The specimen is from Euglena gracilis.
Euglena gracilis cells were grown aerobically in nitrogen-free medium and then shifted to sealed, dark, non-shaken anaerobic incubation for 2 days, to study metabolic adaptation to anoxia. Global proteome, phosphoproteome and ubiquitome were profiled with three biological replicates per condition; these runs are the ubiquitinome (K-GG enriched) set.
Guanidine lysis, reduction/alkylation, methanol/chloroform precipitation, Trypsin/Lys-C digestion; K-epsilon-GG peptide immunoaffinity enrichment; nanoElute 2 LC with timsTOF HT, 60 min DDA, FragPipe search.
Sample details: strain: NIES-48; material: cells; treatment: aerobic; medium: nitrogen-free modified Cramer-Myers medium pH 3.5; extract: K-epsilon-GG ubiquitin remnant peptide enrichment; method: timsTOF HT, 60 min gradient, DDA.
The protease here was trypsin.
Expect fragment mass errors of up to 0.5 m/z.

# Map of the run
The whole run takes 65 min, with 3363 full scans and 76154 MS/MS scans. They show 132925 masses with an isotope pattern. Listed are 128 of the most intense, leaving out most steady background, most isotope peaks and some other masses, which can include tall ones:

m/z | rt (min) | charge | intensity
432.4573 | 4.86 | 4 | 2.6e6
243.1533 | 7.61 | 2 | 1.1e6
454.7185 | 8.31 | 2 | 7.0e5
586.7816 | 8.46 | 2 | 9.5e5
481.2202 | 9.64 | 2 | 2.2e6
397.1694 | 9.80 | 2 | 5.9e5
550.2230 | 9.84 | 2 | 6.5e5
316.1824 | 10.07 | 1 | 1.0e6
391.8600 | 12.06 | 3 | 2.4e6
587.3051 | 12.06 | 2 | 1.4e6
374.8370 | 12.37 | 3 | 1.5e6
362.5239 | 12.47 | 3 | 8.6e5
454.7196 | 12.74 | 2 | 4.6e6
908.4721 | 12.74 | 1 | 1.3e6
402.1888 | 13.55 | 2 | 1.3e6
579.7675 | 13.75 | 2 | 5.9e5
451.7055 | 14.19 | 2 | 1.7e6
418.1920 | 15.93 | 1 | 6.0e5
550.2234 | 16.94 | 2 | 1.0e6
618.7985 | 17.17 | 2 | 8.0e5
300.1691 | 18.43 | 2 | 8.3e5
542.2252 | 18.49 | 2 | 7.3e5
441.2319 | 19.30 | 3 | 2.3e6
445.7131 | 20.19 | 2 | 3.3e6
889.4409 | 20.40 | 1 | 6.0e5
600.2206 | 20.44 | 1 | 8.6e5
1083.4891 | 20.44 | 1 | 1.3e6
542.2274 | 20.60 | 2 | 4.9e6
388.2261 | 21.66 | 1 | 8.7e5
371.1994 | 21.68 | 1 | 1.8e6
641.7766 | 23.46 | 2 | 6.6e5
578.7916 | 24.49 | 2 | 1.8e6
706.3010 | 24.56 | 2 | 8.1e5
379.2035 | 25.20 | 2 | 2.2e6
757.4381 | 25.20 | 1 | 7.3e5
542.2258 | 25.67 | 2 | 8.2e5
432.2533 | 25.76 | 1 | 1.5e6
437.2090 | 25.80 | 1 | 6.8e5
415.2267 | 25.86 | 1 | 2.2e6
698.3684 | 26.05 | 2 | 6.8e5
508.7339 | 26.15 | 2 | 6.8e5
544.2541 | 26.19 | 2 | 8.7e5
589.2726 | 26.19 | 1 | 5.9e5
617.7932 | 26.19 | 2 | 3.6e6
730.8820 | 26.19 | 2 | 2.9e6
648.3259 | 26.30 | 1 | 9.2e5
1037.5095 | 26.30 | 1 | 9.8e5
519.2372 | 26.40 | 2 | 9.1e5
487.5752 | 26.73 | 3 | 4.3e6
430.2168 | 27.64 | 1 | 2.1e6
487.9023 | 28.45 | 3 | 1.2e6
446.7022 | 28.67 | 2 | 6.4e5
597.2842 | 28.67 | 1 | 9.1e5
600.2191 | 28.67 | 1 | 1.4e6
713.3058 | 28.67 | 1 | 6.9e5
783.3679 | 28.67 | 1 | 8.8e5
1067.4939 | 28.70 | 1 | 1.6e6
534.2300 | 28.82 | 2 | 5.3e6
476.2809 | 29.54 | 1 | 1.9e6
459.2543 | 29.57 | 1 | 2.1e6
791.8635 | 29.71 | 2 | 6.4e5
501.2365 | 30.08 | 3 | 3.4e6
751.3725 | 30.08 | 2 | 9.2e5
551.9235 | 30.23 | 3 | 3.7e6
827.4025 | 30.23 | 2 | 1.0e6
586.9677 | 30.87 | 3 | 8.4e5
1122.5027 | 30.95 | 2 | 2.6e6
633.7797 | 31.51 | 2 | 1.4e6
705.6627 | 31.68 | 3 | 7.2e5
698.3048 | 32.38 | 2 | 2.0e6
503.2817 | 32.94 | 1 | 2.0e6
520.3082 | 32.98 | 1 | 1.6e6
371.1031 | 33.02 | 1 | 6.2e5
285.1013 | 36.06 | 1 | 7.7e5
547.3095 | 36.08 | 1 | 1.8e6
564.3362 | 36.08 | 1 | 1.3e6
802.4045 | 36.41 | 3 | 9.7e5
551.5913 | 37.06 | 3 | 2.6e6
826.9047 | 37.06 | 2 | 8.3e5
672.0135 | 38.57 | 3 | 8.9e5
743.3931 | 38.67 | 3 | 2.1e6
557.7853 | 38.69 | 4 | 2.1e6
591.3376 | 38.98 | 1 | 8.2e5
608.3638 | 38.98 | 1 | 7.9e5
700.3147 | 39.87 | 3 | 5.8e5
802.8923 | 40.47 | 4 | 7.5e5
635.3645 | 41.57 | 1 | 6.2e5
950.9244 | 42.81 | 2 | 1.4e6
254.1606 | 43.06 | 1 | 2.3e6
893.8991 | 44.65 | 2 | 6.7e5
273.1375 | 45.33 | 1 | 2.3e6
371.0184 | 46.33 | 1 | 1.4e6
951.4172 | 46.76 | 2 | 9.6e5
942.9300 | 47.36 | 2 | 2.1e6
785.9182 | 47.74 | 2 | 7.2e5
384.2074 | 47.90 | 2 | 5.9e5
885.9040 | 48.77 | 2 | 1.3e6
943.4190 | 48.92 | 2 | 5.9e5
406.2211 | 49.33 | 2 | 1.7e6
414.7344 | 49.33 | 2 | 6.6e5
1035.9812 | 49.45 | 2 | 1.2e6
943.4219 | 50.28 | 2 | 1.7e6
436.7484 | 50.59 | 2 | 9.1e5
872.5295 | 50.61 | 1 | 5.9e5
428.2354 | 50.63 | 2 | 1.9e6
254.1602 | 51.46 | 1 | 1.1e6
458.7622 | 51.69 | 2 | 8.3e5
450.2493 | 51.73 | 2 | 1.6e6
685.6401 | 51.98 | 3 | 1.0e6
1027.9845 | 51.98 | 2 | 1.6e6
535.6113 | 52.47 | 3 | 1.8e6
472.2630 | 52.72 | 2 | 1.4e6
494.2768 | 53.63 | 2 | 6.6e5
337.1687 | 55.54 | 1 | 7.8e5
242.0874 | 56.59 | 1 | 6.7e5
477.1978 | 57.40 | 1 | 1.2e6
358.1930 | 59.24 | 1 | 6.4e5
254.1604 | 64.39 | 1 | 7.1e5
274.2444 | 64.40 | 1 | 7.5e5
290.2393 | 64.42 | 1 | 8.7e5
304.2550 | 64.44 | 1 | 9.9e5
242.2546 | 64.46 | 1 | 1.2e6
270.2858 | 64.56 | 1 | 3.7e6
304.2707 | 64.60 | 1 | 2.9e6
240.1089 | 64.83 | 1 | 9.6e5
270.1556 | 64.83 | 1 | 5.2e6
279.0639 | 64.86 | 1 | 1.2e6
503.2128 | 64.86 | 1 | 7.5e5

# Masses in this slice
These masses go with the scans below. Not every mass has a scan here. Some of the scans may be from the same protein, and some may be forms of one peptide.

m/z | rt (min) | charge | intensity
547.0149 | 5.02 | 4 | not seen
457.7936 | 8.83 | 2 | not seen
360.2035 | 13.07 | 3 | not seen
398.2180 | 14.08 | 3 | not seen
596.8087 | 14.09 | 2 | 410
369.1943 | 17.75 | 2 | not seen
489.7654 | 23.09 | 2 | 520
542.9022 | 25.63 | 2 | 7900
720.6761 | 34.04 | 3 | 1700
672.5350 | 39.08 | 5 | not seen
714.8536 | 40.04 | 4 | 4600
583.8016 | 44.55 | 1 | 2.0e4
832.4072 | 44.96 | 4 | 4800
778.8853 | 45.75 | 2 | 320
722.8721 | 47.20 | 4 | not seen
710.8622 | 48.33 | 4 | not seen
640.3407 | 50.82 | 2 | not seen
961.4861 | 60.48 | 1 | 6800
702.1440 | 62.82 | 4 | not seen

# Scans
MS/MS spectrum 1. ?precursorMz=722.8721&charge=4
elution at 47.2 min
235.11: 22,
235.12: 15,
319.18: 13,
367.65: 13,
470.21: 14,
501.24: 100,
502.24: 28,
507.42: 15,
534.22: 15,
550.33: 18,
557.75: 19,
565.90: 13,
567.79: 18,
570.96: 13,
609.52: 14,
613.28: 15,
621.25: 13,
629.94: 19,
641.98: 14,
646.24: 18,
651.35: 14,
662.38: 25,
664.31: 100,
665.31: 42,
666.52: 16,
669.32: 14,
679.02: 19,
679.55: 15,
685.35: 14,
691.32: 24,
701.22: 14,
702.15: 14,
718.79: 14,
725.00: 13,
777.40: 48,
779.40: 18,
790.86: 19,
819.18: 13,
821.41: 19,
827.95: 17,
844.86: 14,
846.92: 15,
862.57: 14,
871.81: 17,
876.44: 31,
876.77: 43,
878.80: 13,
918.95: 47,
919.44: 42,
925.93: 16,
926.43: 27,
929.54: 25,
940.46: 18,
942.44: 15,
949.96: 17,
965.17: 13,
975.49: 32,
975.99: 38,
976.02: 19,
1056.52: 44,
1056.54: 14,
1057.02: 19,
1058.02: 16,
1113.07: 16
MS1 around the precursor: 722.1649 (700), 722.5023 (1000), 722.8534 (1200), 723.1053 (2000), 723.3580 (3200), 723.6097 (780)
Peptide candidates:
* YVGSMVSDVHRTILYGGIYLYPADAK | probable, 90%
Fragment ions:
* 664.31 = y(6)
* 501.24 = y(5)
* 777.40 = y(7)
* 918.95 = b(17)++
* 1056.52 = b(19)++
* 665.31 = y(6) iso1
* 975.99 = y(17)++
* 975.49 = b(18)++
* 876.44 = y(24)+++
* 502.24 = y(5) iso1
* 235.11 = a(2)
* 940.46 = y(8)
* 1113.07 = b(20)++

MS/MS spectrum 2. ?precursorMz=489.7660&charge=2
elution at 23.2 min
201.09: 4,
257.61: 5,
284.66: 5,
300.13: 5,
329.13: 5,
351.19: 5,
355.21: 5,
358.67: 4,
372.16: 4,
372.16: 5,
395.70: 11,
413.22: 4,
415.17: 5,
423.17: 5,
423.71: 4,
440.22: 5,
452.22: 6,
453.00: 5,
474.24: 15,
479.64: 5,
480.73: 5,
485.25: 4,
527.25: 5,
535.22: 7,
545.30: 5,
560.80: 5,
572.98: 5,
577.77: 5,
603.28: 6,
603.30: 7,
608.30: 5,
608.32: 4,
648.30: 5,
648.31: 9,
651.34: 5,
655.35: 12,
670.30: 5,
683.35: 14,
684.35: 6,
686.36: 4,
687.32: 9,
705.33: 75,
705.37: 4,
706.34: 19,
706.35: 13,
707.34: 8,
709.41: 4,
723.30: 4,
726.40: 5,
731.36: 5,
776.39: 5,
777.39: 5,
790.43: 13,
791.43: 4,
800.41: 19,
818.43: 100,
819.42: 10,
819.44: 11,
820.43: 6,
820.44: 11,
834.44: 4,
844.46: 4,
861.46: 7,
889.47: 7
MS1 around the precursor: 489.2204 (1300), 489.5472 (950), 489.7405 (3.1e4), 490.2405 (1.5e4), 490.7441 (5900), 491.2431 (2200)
Peptide candidates:
* YK[+114.0429]ELGLAA | confident, 98%
Fragment ions:
* 818.43 = b(6)
* 705.33 = b(5)
* 800.41 = b(6)-H2O
* 790.43 = a(6)
* 819.42 = b(6) iso1
* 648.31 = b(4)
* 687.32 = b(5)-H2O
* 889.47 = b(7)
* 861.46 = a(7)
* 535.22 = b(3)

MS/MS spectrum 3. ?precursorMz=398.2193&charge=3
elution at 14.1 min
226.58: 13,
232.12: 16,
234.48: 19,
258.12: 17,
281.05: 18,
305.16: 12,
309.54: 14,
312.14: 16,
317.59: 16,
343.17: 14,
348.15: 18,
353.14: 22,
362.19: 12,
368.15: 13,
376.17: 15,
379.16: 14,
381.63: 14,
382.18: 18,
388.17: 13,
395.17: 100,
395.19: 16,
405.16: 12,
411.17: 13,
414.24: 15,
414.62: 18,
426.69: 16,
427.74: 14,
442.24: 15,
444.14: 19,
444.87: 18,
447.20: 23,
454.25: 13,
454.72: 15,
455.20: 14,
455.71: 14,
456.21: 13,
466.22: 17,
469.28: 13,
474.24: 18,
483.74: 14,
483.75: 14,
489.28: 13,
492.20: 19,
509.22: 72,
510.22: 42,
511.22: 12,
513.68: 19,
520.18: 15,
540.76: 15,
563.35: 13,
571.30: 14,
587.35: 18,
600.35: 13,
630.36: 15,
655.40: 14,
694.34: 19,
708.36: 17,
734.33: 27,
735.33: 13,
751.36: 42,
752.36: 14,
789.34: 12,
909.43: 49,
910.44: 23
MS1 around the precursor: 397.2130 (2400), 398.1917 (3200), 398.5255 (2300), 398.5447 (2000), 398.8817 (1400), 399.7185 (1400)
Peptide candidates:
* LGLSAK[+114.0429]NYGR | confident, 99%
Fragment ions:
* 395.17 = y(3)
* 509.22 = y(4)
* 909.43 = y(7)
* 751.36 = y(5)
* 910.44 = y(7) iso1
* 492.20 = y(4)-NH3
* 232.12 = y(2)
* 376.17 = y(5)++
* 442.24 = b(5)
* 343.17 = a(4) or b(6)++
* 752.36 = y(5) iso1
* 455.20 = y(7)++

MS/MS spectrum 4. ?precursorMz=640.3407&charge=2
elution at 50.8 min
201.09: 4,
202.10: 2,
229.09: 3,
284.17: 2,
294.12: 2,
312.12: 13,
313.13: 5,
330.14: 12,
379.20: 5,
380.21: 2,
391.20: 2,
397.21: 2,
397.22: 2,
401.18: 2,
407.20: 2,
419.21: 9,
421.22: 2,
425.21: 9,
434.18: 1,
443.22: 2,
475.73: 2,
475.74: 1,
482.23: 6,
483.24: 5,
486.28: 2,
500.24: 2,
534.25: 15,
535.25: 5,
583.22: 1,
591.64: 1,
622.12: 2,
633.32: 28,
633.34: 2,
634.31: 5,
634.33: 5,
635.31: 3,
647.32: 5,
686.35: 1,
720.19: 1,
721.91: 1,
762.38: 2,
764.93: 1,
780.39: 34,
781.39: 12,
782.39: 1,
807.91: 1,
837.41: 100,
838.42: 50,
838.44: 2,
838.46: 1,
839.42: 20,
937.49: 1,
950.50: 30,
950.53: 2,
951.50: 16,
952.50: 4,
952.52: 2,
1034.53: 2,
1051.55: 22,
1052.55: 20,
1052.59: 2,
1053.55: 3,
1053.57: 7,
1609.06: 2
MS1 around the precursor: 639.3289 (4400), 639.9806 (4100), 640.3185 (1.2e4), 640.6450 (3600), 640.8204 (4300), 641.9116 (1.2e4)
Peptide candidates:
* EVTLGFVDLMR | confident, 99%
Fragment ions:
* 837.41 = y(7)
* 838.42 = y(7) iso1
* 780.39 = y(6)
* 950.50 = y(8)
* 633.32 = y(5)
* 1051.55 = y(9)
* 534.25 = y(4)
* 312.12 = b(3)-H2O
* 781.39 = y(6) iso1
* 330.14 = b(3)
* 419.21 = y(3)
* 425.21 = b(4)-H2O
* 482.23 = b(5)-H2O
* 647.32 = b(6)
* 535.25 = y(4) iso1
* 201.09 = a(2)
* 229.09 = b(2)
* 500.24 = b(5)
* 401.18 = y(3)-H2O

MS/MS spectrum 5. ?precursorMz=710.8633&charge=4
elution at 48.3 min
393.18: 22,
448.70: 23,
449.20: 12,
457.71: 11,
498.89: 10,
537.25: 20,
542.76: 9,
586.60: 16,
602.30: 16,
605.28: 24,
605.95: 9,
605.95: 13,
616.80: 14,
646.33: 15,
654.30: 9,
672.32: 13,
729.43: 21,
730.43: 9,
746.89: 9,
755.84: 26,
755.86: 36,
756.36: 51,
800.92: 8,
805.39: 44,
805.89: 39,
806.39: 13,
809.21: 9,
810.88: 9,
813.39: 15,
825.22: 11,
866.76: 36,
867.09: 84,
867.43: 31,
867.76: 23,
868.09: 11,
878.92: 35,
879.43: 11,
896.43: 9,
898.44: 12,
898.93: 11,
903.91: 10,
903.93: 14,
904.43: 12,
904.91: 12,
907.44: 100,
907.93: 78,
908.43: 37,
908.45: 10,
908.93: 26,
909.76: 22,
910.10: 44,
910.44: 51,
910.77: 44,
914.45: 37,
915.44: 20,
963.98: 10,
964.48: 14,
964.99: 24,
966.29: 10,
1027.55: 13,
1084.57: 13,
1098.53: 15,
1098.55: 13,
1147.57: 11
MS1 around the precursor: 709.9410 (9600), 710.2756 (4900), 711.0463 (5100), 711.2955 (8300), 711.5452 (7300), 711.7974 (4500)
Peptide candidates:
* LEGEREVTLGFVDLMRDAYVEKDR | confident, 99%
Fragment ions:
* 907.44 = y(15)++
* 867.09 = y(22)+++
* 756.36 = y(12)++
* 805.39 = y(13)++
* 910.10 = y(23)+++
* 914.45 = b(8)
* 878.92 = y(14)++
* 915.44 = b(8) iso1
* 813.39 = b(7)
* 646.33 = y(5)
* 1084.57 = b(10)
* 1027.55 = b(9)
* 457.71 = b(8)++
* 1147.57 = b(20)++
* 963.98 = y(16)++
* 542.76 = b(10)++
* 896.43 = b(8)-H2O

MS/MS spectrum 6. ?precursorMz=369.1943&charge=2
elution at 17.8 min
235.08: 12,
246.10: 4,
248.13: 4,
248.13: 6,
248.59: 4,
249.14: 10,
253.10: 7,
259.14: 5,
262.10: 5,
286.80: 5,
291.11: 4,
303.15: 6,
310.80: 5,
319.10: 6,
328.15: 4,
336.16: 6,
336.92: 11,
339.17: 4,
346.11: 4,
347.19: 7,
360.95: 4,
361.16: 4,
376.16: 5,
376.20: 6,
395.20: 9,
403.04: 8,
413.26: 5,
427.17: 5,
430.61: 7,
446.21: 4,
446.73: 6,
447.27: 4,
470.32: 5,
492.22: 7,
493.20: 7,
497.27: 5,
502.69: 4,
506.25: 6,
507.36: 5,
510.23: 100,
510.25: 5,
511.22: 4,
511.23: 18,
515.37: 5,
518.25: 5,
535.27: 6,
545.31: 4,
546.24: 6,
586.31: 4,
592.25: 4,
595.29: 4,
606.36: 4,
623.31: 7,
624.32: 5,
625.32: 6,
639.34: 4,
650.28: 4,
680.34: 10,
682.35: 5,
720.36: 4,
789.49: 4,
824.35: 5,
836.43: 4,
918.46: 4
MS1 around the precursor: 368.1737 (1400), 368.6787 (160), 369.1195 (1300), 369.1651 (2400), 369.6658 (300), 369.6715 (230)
Peptide candidates:
* GGLDFTK | probable, 90%
Fragment ions:
* 510.23 = y(4)
* 680.34 = y(6)
* 395.20 = y(3)
* 492.22 = y(4)-H2O
* 623.31 = y(5)
* 248.13 = y(2)

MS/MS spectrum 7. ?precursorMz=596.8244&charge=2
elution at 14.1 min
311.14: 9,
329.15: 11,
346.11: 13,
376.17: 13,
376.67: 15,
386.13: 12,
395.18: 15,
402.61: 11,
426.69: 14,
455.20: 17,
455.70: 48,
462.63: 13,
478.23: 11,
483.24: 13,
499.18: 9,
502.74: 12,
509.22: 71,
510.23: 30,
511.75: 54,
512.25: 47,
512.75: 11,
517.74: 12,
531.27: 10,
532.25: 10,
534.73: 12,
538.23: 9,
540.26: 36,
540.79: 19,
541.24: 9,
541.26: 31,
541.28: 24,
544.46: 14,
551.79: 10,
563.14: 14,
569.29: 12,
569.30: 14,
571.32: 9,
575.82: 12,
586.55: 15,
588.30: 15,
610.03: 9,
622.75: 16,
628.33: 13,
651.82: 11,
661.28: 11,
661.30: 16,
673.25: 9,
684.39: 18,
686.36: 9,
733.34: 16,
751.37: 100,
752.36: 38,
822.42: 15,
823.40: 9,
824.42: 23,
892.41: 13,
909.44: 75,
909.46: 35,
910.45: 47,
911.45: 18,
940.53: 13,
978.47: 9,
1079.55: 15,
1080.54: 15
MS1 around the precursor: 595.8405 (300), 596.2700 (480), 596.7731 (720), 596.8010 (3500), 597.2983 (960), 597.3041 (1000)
Same neutral mass as scan 3, at another charge and at about the same time. Recurring here: scan 3's y(3), y(4), y(5), y(5)++ and y(7).
Peptide candidates:
* LGLSAK[+114.0429]NYGR | confident, 99%
Fragment ions:
* 751.37 = y(5)
* 909.44 = y(7)
* 509.22 = y(4)
* 511.75 = y(8)++
* 455.70 = y(7)++
* 752.36 = y(5) iso1
* 540.26 = y(9)++
* 510.23 = y(4) iso1
* 684.39 = b(6)
* 822.42 = y(6)
* 1079.55 = y(9)
* 395.18 = y(3)
* 892.41 = y(7)-NH3
* 376.17 = y(5)++
* 823.40 = y(6) iso1

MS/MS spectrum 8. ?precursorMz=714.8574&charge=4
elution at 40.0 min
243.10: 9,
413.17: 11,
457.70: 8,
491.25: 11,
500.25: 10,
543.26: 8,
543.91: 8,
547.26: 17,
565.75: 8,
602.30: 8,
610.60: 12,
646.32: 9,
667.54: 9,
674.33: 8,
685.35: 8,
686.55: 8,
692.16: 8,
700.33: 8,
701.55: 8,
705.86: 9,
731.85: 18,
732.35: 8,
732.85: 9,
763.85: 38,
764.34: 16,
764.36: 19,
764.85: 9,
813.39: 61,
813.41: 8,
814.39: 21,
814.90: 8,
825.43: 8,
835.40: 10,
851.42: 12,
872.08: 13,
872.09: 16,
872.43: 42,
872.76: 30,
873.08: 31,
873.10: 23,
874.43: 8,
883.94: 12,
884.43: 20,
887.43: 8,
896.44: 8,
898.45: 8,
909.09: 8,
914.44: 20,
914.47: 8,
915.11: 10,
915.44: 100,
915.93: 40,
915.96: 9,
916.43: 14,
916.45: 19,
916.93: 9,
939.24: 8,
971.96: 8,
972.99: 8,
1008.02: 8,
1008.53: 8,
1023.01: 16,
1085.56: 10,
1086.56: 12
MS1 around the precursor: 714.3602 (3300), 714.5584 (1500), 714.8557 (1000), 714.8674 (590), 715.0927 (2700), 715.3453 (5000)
Relative to scan 5, this peptide measures about 15.98 Da heavier. Recurring here: that scan's b(8), b(8)++ and y(5). Moved by the same mass, divided by the ion's charge: scan 5's y(12)++ to 763.85, y(16)++ to 971.96, y(22)+++ to 872.43.
Peptide candidates:
* LEGEREVTLGFVDLM[+15.9949]RDAYVEKDR | probable, 90%
Fragment ions:
* 813.39 = b(7) or y(13)++
* 872.43 = y(22)+++
* 915.93 = y(15)++
* 763.85 = y(12)++
* 914.44 = b(8)
* 547.26 = y(4)
* 1023.01 = y(17)++
* 243.10 = b(2)
* 646.32 = y(5)
* 887.43 = y(14)++
* 896.44 = b(8)-H2O
* 971.96 = y(16)++
* 457.70 = b(8)++

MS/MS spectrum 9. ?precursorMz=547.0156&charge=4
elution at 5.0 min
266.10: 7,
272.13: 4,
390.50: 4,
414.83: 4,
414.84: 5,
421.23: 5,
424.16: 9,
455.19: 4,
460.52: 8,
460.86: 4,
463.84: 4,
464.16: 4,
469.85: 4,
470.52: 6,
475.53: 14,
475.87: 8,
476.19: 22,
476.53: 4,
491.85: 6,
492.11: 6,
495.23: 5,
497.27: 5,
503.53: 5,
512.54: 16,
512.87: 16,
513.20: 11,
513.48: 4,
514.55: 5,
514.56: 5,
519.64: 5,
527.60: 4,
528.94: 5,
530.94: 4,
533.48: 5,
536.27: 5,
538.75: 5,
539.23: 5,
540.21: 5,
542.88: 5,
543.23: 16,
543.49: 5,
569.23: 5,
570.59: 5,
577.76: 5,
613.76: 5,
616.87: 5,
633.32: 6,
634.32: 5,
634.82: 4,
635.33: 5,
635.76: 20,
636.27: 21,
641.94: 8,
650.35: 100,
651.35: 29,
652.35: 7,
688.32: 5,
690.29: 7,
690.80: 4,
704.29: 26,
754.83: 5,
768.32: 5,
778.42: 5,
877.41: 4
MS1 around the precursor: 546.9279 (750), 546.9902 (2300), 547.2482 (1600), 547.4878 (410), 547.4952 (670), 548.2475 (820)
Peptide candidates:
* LYSAEAFEAMADTTAPEVLR | unlikely, 25%
Fragment ions:
* 650.35 = b(12)++

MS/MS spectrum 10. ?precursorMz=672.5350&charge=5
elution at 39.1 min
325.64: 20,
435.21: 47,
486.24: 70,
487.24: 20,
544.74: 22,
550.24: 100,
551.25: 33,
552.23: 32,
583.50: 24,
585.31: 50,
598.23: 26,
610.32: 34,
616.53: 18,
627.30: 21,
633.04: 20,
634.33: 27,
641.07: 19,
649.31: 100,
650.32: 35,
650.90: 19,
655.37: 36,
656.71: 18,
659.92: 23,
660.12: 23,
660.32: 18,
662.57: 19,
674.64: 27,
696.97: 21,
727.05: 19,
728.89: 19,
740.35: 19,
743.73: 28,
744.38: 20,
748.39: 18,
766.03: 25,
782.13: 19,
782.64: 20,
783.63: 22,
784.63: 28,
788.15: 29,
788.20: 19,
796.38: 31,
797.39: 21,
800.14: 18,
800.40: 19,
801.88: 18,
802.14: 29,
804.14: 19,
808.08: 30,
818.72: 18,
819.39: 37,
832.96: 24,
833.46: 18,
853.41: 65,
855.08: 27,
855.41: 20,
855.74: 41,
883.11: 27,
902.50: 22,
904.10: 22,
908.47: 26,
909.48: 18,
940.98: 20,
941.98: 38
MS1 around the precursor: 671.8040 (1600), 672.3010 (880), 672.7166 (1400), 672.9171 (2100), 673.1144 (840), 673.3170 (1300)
Peptide candidates:
* M[+15.9949]SGGDHLHSGTVVGKLEGEREVTLGFVDLM[+15.9949]R | probable, 90%
Fragment ions:
* 550.24 = y(4)
* 649.31 = y(5)
* 853.41 = y(7)
* 435.21 = y(3)
* 819.39 = y(14)++
* 650.32 = y(5) iso1
* 551.25 = y(4) iso1
* 796.38 = y(6)
* 598.23 = b(12)++
* 940.98 = y(16)++
* 740.35 = b(15)++

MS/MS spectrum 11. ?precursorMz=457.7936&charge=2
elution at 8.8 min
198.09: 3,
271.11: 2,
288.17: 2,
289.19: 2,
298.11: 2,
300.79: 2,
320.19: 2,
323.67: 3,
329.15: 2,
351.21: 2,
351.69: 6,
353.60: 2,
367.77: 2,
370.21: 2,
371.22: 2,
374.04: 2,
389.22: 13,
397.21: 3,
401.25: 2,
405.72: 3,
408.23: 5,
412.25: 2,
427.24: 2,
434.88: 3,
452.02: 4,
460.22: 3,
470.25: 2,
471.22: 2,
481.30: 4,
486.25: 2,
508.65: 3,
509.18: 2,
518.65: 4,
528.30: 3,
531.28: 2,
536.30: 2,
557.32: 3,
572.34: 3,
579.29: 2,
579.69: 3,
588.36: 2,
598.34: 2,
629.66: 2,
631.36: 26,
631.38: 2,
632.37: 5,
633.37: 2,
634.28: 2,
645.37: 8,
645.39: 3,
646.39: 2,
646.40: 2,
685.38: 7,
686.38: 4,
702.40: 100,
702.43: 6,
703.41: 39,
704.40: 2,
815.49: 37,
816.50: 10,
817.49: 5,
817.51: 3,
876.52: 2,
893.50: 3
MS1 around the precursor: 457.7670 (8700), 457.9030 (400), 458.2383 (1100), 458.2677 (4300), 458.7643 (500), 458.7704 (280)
Peptide candidates:
* VLAK[+114.0429]TLR | probable, 95%
Fragment ions:
* 702.40 = y(5)
* 815.49 = y(6)
* 631.36 = y(4)
* 389.22 = y(3)
* 816.50 = y(6) iso1
* 685.38 = y(5)-NH3
* 686.38 = y(5)-NH3 iso1
* 271.11 = y(2)-NH3
* 371.22 = y(3)-H2O
* 288.17 = y(2)

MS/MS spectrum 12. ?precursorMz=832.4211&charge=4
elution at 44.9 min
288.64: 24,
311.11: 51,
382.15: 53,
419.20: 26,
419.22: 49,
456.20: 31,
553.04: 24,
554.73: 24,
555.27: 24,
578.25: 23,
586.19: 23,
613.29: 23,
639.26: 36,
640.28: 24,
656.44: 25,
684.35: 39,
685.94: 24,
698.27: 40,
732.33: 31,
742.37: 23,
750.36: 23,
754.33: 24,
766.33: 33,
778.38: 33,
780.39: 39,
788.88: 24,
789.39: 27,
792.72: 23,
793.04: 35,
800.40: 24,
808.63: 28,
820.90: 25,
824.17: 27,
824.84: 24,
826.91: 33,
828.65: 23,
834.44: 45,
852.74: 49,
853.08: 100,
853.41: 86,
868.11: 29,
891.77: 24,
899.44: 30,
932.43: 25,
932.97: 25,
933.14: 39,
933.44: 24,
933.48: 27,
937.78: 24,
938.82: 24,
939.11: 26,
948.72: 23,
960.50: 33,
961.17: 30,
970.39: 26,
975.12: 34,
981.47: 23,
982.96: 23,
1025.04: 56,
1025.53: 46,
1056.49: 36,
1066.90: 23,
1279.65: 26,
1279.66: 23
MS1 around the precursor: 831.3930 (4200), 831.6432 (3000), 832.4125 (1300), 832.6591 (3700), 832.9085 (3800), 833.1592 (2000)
Peptide candidates:
* MSGGDHLHSGTVVGKLEGEREVTLGFVDLMR | probable, 90%
Fragment ions:
* 853.41 = b(17)++
* 419.22 = y(3)
* 1025.53 = y(18)++
* 698.27 = b(7)
* 780.39 = y(6)
* 793.04 = b(23)+++
* 960.50 = y(26)+++
* 732.33 = b(15)++
* 933.48 = y(8)-NH3
* 789.39 = b(16)++
* 1279.65 = y(11)
* 970.39 = b(28)+++
* 932.97 = y(16)++

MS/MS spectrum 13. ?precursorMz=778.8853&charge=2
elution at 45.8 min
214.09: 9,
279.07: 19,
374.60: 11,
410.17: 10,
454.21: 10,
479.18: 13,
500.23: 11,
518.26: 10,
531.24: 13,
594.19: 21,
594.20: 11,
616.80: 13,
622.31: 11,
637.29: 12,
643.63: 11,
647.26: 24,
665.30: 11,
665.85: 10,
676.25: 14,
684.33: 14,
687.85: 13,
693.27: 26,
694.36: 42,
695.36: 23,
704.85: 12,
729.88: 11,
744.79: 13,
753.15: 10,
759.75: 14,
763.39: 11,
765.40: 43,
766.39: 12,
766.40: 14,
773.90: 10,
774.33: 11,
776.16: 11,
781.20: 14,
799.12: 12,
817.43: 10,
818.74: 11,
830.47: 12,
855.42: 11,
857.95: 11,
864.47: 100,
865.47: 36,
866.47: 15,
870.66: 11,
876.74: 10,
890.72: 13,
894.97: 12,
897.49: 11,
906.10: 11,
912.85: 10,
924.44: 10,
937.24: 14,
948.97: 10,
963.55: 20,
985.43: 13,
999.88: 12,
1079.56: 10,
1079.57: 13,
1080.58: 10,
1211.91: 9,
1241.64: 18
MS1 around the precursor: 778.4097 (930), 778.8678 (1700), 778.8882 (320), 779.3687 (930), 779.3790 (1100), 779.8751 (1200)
Peptide candidates:
* EWYDVVAPTTFTK | confident, 99%
Fragment ions:
* 864.47 = y(8)
* 765.40 = y(7)
* 694.36 = y(6)
* 865.47 = y(8) iso1
* 693.27 = b(5)
* 695.36 = y(6) iso1
* 594.19 = b(4)
* 963.55 = y(9)
* 1241.64 = y(11)
* 479.18 = b(3)
* 766.39 = y(7) iso1
* 774.33 = b(6)-H2O
* 665.30 = a(5)

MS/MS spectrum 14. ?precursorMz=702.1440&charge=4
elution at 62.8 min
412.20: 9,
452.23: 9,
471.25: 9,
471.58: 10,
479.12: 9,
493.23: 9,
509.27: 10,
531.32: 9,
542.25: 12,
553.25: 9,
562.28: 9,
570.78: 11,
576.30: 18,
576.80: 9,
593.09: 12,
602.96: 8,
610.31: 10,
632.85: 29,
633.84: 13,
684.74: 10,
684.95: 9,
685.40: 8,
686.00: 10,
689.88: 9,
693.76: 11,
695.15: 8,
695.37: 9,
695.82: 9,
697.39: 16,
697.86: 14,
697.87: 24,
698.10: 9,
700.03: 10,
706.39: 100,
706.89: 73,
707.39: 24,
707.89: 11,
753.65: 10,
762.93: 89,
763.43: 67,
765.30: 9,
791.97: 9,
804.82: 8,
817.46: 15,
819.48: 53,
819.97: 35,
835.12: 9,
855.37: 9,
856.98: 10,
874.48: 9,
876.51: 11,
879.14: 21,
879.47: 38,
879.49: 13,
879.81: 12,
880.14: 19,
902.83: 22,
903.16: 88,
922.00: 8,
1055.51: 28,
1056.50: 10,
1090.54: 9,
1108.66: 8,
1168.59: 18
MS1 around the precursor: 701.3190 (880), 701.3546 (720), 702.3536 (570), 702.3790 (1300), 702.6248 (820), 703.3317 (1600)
Peptide candidates:
* VADAVHFLDSLLLFIDYSIRKNKK | confident, 99%
Fragment ions:
* 706.39 = y(11)++
* 762.93 = y(12)++
* 903.16 = y(23)+++
* 819.48 = y(13)++
* 879.47 = y(22)+++
* 1055.51 = b(10)
* 1168.59 = b(11)
* 876.51 = y(14)++ or b(16)-H2O++
* 1056.50 = b(10) iso1

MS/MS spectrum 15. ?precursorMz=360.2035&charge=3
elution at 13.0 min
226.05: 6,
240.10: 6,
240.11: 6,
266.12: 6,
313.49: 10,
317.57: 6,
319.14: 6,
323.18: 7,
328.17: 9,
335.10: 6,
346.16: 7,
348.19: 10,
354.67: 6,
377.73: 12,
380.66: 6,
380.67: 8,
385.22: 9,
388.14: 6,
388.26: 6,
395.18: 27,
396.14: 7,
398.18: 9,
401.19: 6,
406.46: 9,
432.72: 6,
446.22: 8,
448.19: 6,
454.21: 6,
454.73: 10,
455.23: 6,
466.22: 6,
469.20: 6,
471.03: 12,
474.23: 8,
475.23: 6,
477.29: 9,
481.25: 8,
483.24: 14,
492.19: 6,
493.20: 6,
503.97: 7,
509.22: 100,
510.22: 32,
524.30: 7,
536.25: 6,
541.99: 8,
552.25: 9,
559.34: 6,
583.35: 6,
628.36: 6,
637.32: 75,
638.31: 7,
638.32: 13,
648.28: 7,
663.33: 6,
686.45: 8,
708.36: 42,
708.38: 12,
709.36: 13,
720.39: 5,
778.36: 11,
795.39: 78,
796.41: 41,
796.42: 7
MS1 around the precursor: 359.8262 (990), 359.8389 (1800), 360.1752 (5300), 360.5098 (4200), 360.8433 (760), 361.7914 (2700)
Compared with scan 7, the neutral mass is about 114.05 Da lighter. Recurring here: that scan's y(3) and y(4). Moved by the same mass, divided by the ion's charge: that scan's y(5) to 637.32, y(5)++ to 319.14, y(6) to 708.36, y(7) to 795.39, y(8)++ to 454.73.
Peptide candidates:
* LGLSAKNYGR | confident, 99%
Fragment ions:
* 509.22 = y(4)
* 795.39 = y(7)
* 637.32 = y(5)
* 708.36 = y(6)
* 796.41 = y(7) iso1
* 510.22 = y(4) iso1
* 395.18 = y(3)
* 483.24 = y(9)++
* 778.36 = y(7)-NH3
* 454.73 = y(8)++
* 398.18 = y(7)++
* 396.14 = y(3) iso1
* 638.31 = y(5) iso1
* 492.19 = y(4)-NH3
* 319.14 = y(5)++
* 354.67 = y(6)++

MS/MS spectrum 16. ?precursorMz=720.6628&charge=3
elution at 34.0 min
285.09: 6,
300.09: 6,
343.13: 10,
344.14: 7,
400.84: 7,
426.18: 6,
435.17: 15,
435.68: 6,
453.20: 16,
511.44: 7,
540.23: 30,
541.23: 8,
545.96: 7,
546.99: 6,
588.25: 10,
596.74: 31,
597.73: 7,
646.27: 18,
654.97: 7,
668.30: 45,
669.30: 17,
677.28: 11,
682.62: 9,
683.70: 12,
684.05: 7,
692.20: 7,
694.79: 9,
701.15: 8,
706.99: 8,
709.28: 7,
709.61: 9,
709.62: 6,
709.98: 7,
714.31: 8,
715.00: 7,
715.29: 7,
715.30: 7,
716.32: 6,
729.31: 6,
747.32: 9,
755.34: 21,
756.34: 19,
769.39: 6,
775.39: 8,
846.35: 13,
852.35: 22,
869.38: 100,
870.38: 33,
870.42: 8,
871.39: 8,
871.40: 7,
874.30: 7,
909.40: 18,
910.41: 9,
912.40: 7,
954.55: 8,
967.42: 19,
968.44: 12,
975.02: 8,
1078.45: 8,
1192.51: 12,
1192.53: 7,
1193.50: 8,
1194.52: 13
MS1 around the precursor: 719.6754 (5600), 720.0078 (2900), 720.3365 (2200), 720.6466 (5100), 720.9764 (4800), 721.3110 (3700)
Peptide candidates:
* GGLDFTKDDENVNSQSFMR | confident, 99%
Fragment ions:
* 869.38 = y(7)
* 668.30 = y(5)
* 870.38 = y(7) iso1
* 596.74 = b(11)++
* 540.23 = y(4)
* 852.35 = y(7)-NH3
* 755.34 = y(6)
* 967.42 = y(16)++
* 646.27 = b(12)++
* 909.40 = y(15)++
* 669.30 = y(5) iso1
* 453.20 = y(3)
* 435.17 = y(3)-H2O or y(7)++
* 1194.52 = y(10)-NH3
* 968.44 = y(8)
* 1192.51 = b(11)
* 343.13 = b(4)
* 588.25 = b(11)-NH3++ or b(11)-H2O++
* 747.32 = b(14)++
* 694.79 = b(13)-NH3++ or b(13)-H2O++
* 682.62 = y(17)+++
* 541.23 = y(4) iso1
* 1078.45 = b(10)

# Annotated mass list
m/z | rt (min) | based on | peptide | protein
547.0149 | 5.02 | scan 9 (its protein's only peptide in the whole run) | LYSAEAFEAMADTTAPEVLR (only a guess) | PRP43B, if the peptide is right (rests on one peptide)
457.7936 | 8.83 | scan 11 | VLAK[+114.0429]TLR | rbcL
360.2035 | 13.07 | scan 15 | LGLSAKNYGR | rbcL
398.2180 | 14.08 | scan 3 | LGLSAK[+114.0429]NYGR | rbcL
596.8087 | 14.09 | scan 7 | LGLSAK[+114.0429]NYGR | rbcL
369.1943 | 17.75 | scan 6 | GGLDFTK | rbcL
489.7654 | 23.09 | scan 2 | YK[+114.0429]ELGLAA | EgFBPaseIII
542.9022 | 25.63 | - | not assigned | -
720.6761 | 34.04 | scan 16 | GGLDFTKDDENVNSQSFMR | rbcL
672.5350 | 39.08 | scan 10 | M[+15.9949]SGGDHLHSGTVVGKLEGEREVTLGFVDLM[+15.9949]R | rbcL
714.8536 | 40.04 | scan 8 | LEGEREVTLGFVDLM[+15.9949]RDAYVEKDR | rbcL
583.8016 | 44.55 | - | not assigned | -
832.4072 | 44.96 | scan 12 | MSGGDHLHSGTVVGKLEGEREVTLGFVDLMR | rbcL
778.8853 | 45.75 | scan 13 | EWYDVVAPTTFTK | Small ribosomal subunit protein eS1 (A0A7L5NWN2)
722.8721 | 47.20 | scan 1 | YVGSMVSDVHRTILYGGIYLYPADAK | EgFBPaseIII
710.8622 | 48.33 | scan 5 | LEGEREVTLGFVDLMRDAYVEKDR | rbcL
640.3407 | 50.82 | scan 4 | EVTLGFVDLMR | rbcL
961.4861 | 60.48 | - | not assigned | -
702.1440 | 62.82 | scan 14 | VADAVHFLDSLLLFIDYSIRKNKK | LDP1

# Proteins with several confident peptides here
- Scans 1 and 2: 2 peptides of Fructose-1,6-bisphosphatase, cytosolic (EgFBPaseIII, A0A0U4MTX7, Euglena gracilis). These scans cover residues 383-408 and 475-482 of its 482 residues.
- Scans 3, 4, 5, 6, 7, 8, 10, 11, 12, 15 and 16: 7 peptides of Ribulose bisphosphate carboxylase large chain (rbcL, P00878, Euglena gracilis). These scans cover residues 178-187, 195-213 and 313-358 of its 475 residues.